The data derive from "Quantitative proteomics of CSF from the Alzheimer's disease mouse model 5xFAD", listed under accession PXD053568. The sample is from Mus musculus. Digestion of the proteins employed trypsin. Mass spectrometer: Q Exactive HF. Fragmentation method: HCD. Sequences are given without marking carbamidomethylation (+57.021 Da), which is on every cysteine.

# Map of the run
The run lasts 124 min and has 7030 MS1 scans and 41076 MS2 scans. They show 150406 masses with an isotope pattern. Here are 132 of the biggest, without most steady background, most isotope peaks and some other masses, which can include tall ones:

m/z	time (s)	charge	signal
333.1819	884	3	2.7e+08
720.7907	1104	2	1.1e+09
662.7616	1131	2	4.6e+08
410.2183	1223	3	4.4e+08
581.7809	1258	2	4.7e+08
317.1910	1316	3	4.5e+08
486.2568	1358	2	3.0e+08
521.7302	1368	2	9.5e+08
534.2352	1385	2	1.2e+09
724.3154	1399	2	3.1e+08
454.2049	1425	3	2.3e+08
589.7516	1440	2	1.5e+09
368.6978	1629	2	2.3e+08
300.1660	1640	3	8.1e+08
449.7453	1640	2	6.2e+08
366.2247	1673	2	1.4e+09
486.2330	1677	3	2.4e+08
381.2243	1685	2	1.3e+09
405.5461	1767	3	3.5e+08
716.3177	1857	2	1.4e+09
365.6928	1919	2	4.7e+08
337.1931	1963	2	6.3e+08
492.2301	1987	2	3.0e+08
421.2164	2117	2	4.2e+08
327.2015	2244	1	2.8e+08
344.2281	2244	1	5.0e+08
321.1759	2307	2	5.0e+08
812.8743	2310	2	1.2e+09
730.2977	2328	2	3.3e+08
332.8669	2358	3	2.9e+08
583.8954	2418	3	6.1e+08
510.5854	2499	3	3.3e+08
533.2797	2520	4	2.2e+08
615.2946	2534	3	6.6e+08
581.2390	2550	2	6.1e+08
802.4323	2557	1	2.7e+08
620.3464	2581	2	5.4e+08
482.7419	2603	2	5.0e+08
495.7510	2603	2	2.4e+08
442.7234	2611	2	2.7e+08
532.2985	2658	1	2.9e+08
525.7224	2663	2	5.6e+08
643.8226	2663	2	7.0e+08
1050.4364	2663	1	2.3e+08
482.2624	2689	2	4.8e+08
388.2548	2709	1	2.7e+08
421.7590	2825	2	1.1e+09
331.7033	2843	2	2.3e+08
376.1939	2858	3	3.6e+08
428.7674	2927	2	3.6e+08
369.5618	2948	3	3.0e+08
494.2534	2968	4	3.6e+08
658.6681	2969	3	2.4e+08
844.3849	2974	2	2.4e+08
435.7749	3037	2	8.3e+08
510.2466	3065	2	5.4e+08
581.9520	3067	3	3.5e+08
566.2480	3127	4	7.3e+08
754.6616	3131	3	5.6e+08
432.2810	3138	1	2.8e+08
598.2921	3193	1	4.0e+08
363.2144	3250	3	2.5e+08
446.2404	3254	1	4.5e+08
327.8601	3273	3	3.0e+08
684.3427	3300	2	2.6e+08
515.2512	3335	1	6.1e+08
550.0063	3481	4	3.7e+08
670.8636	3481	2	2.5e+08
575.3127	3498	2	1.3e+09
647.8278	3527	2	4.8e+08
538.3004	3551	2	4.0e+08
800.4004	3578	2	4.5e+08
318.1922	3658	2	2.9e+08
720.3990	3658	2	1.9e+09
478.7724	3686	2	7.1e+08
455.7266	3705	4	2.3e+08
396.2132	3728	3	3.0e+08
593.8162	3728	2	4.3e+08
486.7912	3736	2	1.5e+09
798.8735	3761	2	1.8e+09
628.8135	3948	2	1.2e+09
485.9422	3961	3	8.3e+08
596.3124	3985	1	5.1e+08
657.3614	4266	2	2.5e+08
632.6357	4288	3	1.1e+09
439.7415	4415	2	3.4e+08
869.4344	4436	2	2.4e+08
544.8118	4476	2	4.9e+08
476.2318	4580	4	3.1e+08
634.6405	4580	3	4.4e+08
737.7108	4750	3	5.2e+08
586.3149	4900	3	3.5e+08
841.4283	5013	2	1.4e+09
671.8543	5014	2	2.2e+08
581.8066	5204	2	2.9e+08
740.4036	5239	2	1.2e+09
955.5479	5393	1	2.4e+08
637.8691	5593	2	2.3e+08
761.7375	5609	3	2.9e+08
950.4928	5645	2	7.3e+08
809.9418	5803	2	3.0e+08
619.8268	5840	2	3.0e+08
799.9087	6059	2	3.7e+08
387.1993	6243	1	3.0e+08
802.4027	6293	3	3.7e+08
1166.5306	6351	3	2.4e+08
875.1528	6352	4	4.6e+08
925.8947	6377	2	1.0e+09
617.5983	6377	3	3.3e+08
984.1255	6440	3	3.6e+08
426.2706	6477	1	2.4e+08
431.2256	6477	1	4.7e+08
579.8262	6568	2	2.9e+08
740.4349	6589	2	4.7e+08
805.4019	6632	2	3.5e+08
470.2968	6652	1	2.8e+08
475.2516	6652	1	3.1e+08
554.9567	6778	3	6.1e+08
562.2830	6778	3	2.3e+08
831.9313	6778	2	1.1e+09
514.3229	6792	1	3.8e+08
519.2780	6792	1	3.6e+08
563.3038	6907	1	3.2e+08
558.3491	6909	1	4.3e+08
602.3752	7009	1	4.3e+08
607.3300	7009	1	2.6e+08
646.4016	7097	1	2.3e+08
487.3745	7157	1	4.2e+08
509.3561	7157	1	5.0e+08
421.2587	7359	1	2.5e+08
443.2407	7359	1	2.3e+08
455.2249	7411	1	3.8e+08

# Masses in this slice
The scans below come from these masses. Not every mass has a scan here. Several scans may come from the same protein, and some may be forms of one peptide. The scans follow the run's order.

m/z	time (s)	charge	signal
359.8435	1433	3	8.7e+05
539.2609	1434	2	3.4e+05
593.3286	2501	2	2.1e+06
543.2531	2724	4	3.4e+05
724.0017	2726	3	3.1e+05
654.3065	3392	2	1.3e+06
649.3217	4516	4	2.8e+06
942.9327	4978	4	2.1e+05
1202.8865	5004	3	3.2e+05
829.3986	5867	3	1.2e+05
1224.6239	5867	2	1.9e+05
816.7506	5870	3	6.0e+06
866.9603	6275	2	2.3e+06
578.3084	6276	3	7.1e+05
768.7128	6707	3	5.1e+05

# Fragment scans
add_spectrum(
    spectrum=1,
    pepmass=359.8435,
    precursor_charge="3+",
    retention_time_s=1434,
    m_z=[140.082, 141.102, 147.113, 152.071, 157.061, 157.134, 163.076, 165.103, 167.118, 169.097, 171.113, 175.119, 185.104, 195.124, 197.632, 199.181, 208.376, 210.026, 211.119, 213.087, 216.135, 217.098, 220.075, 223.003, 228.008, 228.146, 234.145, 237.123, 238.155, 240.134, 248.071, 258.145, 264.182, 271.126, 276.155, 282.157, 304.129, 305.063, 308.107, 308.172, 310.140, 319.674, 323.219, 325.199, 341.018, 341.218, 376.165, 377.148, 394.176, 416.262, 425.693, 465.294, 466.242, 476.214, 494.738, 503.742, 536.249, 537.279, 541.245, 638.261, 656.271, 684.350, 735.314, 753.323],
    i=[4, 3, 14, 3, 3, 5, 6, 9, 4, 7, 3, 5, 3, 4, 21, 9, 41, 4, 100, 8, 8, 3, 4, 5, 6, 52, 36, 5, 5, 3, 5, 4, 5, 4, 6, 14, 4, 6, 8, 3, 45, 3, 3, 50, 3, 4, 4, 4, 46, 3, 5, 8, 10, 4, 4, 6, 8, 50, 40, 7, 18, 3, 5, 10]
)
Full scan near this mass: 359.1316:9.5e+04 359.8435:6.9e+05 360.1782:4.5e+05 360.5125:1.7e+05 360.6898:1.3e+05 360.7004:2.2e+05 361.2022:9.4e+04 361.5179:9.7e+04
Annotated peaks:
147.113	y1 +K
234.145	y2 +S
394.176	y3 +C
541.245	y4 +F
271.126	y4++
656.271	y5 +D
753.323	y6 +P
425.693	y7++ +P
503.742	y8++ +R
228.146	b2 +AR
325.199	b3 +P
537.279	b5 +PD
684.350	b6 +F
216.135	y2-H2O
376.165	y3-H2O
377.148	y3-NH3
638.261	y5-H2O
735.314	y6-H2O
494.738	y8-H2O++
211.119	b2-NH3
308.172	b3-NH3
213.087	int PD
220.075	int CS-CO
248.071	int CS
308.107	int FC
310.140	int PPD
466.242	int RPPD
Candidates, best first:
- ARPPDFCSK	99%

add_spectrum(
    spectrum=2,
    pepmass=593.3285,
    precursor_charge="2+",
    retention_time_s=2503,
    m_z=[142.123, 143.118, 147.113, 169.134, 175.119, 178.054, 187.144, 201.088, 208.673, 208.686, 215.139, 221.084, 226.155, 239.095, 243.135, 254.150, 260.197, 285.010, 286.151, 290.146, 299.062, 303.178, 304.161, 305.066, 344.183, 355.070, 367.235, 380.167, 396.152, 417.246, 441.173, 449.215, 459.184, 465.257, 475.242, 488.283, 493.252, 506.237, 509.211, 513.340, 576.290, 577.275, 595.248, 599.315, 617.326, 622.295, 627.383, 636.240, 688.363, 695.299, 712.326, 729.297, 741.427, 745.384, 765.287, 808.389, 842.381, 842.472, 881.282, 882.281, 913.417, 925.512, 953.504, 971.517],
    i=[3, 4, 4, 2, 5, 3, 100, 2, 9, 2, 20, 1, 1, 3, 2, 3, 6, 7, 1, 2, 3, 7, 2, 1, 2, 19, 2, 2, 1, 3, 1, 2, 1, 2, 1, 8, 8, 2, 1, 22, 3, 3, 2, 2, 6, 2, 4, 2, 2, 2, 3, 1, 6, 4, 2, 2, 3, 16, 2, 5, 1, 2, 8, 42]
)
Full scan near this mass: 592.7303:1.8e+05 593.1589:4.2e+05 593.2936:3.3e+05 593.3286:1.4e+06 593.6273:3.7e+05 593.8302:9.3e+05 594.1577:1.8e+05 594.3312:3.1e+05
Annotated peaks:
147.113	y1 +K
260.197	y2 +L
513.340	y5 +PGV
627.383	y6 +N
741.427	y7 +N
842.472	y8 +T
971.517	y9 +E
215.139	b2 +TI
344.183	b3 +E
953.504	y9-H2O
187.144	a2
243.135	int IE
254.150	int PGV
367.235	int PGVL
459.184	int ETNN
Candidates, best first:
- TIETNNPGVLK	99%

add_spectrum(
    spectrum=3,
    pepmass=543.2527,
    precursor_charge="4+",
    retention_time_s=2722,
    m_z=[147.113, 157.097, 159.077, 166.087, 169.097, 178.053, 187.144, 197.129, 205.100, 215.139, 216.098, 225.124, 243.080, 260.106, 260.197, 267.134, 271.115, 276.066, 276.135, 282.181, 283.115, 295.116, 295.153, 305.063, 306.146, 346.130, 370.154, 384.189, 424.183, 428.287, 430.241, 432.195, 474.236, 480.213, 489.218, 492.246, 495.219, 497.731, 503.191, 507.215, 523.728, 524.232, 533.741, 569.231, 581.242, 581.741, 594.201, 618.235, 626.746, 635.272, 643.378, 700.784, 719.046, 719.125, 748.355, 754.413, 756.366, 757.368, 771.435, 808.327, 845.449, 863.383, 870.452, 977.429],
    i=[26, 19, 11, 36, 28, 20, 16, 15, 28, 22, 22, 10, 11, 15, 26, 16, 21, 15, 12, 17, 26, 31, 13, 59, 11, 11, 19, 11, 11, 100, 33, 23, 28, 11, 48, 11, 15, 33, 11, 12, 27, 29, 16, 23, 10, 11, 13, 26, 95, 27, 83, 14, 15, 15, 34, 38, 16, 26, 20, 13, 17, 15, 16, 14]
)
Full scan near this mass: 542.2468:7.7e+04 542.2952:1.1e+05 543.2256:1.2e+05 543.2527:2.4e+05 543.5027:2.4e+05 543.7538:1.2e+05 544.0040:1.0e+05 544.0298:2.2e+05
Annotated peaks:
147.113	y1 +K
260.197	y2 +L
428.287	y4 +PA
643.378	y6 +TN
771.435	y7 +Q
370.154	b3 +TMH
507.215	b4 +H
635.272	b5 +Q
748.355	b6 +L
863.383	b7 +D
432.195	b7++
977.429	b8 +N
489.218	b8++
569.231	b9++ +C
626.746	b10++ +D
754.413	y7-NH3
480.213	b8-H2O++
205.100	a2
169.097	int PA
216.098	int TN
276.066	int CD
276.135	int FQ
282.181	int PAL
384.189	int TNPA
503.191	int LDNC
Candidates, best first:
- TMHHQLDNCDFQTNPALK	99%

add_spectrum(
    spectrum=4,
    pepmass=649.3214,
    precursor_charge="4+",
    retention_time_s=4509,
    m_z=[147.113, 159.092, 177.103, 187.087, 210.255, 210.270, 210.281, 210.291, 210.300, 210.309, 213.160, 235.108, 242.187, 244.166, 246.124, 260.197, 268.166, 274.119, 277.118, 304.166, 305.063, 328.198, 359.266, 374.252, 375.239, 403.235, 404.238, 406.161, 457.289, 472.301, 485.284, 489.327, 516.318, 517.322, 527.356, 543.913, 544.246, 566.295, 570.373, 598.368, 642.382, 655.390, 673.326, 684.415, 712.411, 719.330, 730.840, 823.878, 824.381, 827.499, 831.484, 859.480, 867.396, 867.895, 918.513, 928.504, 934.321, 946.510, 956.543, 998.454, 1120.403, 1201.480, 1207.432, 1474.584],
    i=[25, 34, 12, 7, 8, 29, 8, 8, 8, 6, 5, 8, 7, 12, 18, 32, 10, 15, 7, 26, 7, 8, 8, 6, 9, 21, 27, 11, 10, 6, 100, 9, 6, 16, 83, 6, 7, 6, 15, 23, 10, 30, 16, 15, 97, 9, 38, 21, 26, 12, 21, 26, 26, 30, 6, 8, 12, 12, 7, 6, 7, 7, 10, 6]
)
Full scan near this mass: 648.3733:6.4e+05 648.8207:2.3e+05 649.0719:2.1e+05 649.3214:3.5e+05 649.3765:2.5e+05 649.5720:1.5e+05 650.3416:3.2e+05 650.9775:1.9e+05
Annotated peaks:
147.113	y1 +K
260.197	y2 +I
359.266	y3 +V
527.356	y5 +PA
642.382	y6 +D
827.499	y8 +GK
956.543	y9 +E
673.326	y12++ +NCD
730.840	y13++ +D
823.878	y14++ +W
867.396	y15++ +S
485.284	b4
598.368	b5 +L
655.390	b6 +G
328.198	b6++
712.411	b7 +G
859.480	b8 +F
946.510	b9 +S
242.187	y2-H2O
928.504	b9-H2O
457.289	a4
570.373	a5
684.415	a7
831.484	a8
918.513	a9
213.160	int VI
235.108	int FS
246.124	int SW-CO
268.166	int PAV
274.119	int SW
159.092	Imm-W
824.381	y14++ isotope
867.895	y15++ isotope
Candidates, best first:
- RLSQLGGFSWDNCDEGKDPAVIK picked at isotope +2	99%

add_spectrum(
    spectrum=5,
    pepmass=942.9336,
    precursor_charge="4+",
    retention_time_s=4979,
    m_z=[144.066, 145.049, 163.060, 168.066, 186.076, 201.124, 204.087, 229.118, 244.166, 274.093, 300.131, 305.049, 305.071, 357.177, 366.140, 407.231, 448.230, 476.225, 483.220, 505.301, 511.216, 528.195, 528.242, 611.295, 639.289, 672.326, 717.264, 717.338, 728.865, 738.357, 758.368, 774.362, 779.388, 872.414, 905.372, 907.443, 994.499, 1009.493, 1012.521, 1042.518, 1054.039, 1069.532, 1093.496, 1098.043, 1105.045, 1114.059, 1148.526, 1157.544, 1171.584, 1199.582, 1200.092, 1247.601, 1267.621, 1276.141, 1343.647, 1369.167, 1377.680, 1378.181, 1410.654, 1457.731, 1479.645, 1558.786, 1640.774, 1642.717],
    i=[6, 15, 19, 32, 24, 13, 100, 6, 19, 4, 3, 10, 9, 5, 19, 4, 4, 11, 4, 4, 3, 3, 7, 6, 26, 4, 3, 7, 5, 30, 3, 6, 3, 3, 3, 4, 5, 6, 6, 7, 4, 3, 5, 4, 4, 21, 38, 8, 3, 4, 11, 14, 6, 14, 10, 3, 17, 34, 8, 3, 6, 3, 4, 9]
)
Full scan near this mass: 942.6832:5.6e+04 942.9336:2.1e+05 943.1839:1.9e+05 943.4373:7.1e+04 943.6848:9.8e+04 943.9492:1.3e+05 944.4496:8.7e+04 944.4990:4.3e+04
Annotated peaks:
505.301	y5
872.414	y8 +DHD
1042.518	y10 +GI
1157.544	y11 +D
1343.647	y13 +SV
672.326	y13++
728.865	y14++ +I
779.388	y15++ +T
907.443	y18++ +ANA
1012.521	y20++ +PI
1069.532	y21++ +N
1098.043	y22++ +G
229.118	b2 +DL
357.177	b3 +Q
528.242	b5 +GN
994.499	b10
511.216	b5-NH3
1377.680	b14-NH3
201.124	a2
144.066	HexNAc fragment oxonium
168.066	HexNAc-2H2O oxonium
186.076	HexNAc-H2O oxonium
204.087	HexNAc oxonium
366.140	HexHexNAc oxonium
528.195	Hex2HexNAc oxonium
1148.526	Y5+++
1276.141	Y0++
300.131	int QGN
Candidates, best first:
- DLQGNPIAN[+1216.4229]ATISVDGIDHDVTSAK picked at isotope +1	90%

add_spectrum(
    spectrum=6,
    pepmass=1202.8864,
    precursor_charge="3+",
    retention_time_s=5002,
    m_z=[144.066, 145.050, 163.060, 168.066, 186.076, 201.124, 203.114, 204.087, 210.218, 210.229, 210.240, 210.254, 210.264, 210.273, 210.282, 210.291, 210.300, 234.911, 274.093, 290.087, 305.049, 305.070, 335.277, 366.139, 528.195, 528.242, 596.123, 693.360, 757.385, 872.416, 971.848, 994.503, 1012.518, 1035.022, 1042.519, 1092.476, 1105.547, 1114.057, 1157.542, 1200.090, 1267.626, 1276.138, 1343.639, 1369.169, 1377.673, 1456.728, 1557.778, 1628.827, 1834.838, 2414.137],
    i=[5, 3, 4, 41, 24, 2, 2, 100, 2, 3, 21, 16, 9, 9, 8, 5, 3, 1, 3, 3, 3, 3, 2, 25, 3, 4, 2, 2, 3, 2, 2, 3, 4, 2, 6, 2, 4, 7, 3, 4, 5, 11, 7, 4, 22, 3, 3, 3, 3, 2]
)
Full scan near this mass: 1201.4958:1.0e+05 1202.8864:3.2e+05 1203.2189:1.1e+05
Annotated peaks:
757.385	y7
872.416	y8 +D
1042.519	y10 +GI
1157.542	y11 +D
1343.639	y13 +SV
1456.728	y14 +I
1557.778	y15 +T
1628.827	y16 +A
1012.518	y20++
528.242	b5
994.503	b10
201.124	a2
144.066	HexNAc fragment oxonium
168.066	HexNAc-2H2O oxonium
186.076	HexNAc-H2O oxonium
204.087	HexNAc oxonium
366.139	HexHexNAc oxonium
528.195	Hex2HexNAc oxonium
1276.138	Y0++
1377.673	Y1++
Candidates, best first:
- DLQGNPIAN[+1054.3700]ATISVDGIDHDVTSAK picked at isotope +1	90%

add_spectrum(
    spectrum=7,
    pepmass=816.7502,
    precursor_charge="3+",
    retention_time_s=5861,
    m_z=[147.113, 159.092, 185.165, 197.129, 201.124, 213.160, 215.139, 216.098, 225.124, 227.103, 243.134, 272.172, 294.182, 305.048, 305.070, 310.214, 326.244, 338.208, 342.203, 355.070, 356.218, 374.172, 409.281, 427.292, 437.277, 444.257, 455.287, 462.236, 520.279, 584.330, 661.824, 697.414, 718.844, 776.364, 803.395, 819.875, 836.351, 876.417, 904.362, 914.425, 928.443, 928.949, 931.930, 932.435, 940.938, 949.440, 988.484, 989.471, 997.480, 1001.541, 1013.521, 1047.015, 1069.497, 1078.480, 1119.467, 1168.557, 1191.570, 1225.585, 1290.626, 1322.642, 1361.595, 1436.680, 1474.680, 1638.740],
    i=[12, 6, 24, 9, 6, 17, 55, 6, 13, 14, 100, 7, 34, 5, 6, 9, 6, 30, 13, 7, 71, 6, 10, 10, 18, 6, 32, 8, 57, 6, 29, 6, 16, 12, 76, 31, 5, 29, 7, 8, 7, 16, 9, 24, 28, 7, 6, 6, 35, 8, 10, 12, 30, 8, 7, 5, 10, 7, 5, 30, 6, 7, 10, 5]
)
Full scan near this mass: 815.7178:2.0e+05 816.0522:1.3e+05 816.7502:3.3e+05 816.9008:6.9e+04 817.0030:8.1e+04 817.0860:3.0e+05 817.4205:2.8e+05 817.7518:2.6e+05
Annotated peaks:
147.113	y1 +K
294.182	y2 +F
520.279	y4 +PE
803.395	y7 +PGE
932.435	y8 +E
1069.497	y9 +H
1168.557	y10 +V
1225.585	y11 +G
1322.642	y12 +P
661.824	y12++
1436.680	y13 +N
718.844	y13++
776.364	y14++ +D
1638.740	y15 +S
819.875	y15++
876.417	y16++ +L
940.938	y17++ +E
997.480	y18++ +I
1047.015	y19++ +V
243.134	b2 +EL
356.218	b3 +L
455.287	b4 +V
697.414	b6 +IE
1013.521	b19++
914.425	y8-H2O
931.930	y17-H2O++
988.484	y18-H2O++
225.124	b2-H2O
338.208	b3-H2O
437.277	b4-H2O
215.139	a2
427.292	a4
185.165	int LV-CO
201.124	int LS
213.160	int LV
227.103	int EP
326.244	int LLV
342.203	int VIE
374.172	int PEF
Candidates, best first:
- ELLVIELSDNPGVHEPGEPEFK	99%

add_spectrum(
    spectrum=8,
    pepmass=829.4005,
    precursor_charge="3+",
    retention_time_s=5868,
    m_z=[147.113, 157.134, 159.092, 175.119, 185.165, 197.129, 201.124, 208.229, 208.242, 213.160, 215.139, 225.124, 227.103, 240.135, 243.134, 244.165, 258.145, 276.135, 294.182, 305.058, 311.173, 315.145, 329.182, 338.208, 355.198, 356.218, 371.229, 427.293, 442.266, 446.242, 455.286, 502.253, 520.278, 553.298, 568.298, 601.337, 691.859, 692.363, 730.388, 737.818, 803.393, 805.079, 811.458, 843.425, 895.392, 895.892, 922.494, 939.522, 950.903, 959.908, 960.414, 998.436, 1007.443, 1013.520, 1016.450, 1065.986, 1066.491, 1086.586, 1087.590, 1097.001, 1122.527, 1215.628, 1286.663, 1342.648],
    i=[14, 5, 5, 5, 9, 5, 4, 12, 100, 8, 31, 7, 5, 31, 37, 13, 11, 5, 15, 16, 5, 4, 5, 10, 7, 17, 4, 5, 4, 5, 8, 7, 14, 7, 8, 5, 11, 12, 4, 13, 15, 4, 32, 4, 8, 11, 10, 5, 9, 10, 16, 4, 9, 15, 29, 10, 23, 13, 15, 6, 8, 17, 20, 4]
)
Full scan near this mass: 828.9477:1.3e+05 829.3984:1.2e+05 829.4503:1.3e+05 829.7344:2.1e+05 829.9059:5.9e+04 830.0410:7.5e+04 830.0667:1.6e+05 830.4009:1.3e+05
Annotated peaks:
147.113	y1 +K
294.182	y2 +F
520.278	y4 +PE
803.393	y7 +PGE
737.818	y13++
895.392	y16++ +LSD
959.908	y17++ +E
1016.450	y18++ +I
1065.986	y19++ +V
1122.527	y20++ +L
243.134	b2 +EL
356.218	b3 +L
455.286	b4 +V
1097.001	b20++
950.903	y17-H2O++
1007.443	y18-H2O++
225.124	b2-H2O
338.208	b3-H2O
215.139	a2
427.293	a4
895.892	y16++ isotope
960.414	y17++ isotope
1066.491	y19++ isotope
Candidates, best first:
- ELLVIELSDNPGVHEPGEPEFK and a calcium ion in place of two protons (+37.947 Da), position not fixed by the fragments	40%

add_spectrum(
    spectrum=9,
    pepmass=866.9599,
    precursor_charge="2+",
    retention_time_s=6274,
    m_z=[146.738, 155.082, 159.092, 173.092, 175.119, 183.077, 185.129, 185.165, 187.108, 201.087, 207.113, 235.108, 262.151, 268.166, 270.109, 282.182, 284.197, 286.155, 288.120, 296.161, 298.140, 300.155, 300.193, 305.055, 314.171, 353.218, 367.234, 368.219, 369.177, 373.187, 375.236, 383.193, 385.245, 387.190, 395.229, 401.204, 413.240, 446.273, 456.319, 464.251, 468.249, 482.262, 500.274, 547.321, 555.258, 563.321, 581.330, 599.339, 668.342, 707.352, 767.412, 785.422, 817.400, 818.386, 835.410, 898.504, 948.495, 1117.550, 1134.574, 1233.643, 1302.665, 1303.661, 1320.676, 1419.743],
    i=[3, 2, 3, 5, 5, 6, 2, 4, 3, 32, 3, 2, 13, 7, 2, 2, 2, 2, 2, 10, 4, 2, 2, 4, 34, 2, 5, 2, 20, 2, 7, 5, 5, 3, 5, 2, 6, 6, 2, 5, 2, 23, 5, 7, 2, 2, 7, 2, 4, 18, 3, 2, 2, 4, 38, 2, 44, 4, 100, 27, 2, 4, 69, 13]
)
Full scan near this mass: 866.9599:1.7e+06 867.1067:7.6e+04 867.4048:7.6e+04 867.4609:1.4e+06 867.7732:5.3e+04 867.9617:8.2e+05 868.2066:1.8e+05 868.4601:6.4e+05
Annotated peaks:
175.119	y1 +R
262.151	y2 +S
375.236	y3 +I
446.273	y4 +A
547.321	y5 +T
707.352	y6 +C
835.410	y7 +Q
948.495	y8 +L
1134.574	y9 +W
1233.643	y10 +V
1320.676	y11 +S
1419.743	y12 +V
201.087	b2 +EA
314.171	b3 +L
413.240	b4 +V
500.274	b5 +S
599.339	b6 +V
785.422	b7 +W
898.504	b8 +L
817.400	y7-H2O
818.386	y7-NH3
1117.550	y9-NH3
1302.665	y11-H2O
183.077	b2-H2O
296.161	b3-H2O
395.229	b4-H2O
482.262	b5-H2O
581.330	b6-H2O
767.412	b7-H2O
173.092	a2
385.245	a4
185.129	int AL
187.108	int VS
282.182	int LVS-H2O
284.197	int ALV
286.155	int VW
300.193	int LVS
373.187	int SVW
159.092	Imm-W
1303.661	y11-H2O isotope
Candidates, best first:
- EALVSVWLQCTAISR	99%

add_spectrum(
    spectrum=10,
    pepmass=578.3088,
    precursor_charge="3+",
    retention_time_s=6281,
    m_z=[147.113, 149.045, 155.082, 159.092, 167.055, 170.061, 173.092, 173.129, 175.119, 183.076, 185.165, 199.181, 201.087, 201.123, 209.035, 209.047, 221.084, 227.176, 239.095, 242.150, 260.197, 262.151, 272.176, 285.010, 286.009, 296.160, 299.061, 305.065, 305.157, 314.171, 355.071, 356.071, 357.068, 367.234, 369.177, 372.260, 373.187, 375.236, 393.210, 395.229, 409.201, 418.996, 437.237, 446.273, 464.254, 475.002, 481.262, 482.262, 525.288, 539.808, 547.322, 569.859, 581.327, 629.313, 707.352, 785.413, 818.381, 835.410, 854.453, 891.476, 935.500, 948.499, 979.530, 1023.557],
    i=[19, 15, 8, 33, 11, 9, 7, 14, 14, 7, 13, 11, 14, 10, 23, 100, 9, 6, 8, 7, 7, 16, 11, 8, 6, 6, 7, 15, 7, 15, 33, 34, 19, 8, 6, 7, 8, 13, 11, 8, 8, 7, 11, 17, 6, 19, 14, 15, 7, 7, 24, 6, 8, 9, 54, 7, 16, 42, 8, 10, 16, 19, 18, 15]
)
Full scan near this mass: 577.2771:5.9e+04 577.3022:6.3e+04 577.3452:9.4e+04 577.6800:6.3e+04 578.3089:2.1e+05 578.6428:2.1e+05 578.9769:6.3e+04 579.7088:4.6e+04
The same neutral mass as scan 9, at another charge and at about the same time. Shared peaks include that scan's y1, y2, y3, y4, y5, y6, y7 and y8.
Annotated peaks:
175.119	y1 +R
262.151	y2 +S
375.236	y3 +I
446.273	y4 +A
547.322	y5 +T
707.352	y6 +C
835.410	y7 +Q
948.499	y8 +L
201.087	b2 +EA
314.171	b3 +L
785.413	b7
818.381	y7-NH3
409.201	y7-H2O++
183.076	b2-H2O
296.160	b3-H2O
395.229	b4-H2O
482.262	b5-H2O
581.327	b6-H2O
173.092	a2
373.187	int SVW
159.092	Imm-W
Candidates, best first:
- EALVSVWLQCTAISR	99%

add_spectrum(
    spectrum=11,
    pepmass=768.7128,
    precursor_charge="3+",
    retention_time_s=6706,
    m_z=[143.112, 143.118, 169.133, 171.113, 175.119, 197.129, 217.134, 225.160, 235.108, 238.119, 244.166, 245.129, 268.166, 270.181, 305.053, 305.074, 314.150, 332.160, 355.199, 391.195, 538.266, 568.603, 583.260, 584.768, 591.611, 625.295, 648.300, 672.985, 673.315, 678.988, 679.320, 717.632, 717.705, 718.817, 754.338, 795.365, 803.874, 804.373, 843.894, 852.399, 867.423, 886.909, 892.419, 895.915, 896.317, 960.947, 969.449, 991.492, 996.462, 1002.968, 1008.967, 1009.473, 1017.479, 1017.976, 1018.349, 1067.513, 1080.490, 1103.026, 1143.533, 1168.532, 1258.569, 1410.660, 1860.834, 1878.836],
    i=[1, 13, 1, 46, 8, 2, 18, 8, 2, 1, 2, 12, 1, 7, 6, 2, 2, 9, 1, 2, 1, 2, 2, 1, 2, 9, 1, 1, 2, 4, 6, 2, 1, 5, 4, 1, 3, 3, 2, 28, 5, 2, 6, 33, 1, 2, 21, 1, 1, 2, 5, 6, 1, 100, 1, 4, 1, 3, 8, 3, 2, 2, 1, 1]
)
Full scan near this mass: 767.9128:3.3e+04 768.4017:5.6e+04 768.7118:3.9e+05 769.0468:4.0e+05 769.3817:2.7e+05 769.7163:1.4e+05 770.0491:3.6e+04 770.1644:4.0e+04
Annotated peaks: none made
Candidates, best first: no peptide assigned

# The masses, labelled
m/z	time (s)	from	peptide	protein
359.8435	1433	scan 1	ARPPDFCSK	Cst7
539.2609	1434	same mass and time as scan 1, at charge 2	ARPPDFCSK	Cst7
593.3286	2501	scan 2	TIETNNPGVLK	Cst7
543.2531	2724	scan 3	TMHHQLDNCDFQTNPALK	Cst7
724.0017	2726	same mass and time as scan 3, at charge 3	TMHHQLDNCDFQTNPALK	Cst7
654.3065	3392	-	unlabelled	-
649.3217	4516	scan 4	RLSQLGGFSWDNCDEGKDPAVIK picked at isotope +2	Gm2a
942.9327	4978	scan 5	DLQGNPIAN[+1216.4229]ATISVDGIDHDVTSAK picked at isotope +1	Cpe
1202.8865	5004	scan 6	DLQGNPIAN[+1054.3700]ATISVDGIDHDVTSAK picked at isotope +1	Cpe
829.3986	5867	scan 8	ELLVIELSDNPGVHEPGEPEFK, carrying a calcium ion in place of two protons (+37.947 Da) at an undetermined site (only a guess)	Cpe, if the peptide is right
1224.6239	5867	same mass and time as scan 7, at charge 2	ELLVIELSDNPGVHEPGEPEFK	Cpe
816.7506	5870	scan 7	ELLVIELSDNPGVHEPGEPEFK	Cpe
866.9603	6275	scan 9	EALVSVWLQCTAISR	Cpe
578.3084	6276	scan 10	EALVSVWLQCTAISR	Cpe
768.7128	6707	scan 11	unlabelled	-

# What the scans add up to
- Scans 1, 2 and 3: 3 peptides of Cystatin-F (Cst7, O89098). These scans cover residues 19-27, 40-50 and 101-118 of its 144 residues.
- Scans 5, 6, 7, 9 and 10: 3 peptides of Carboxypeptidase E (Cpe, Q00493). These scans cover residues 61-75, 87-108 and 382-406 of its 476 residues. Scan 8 may belong here too.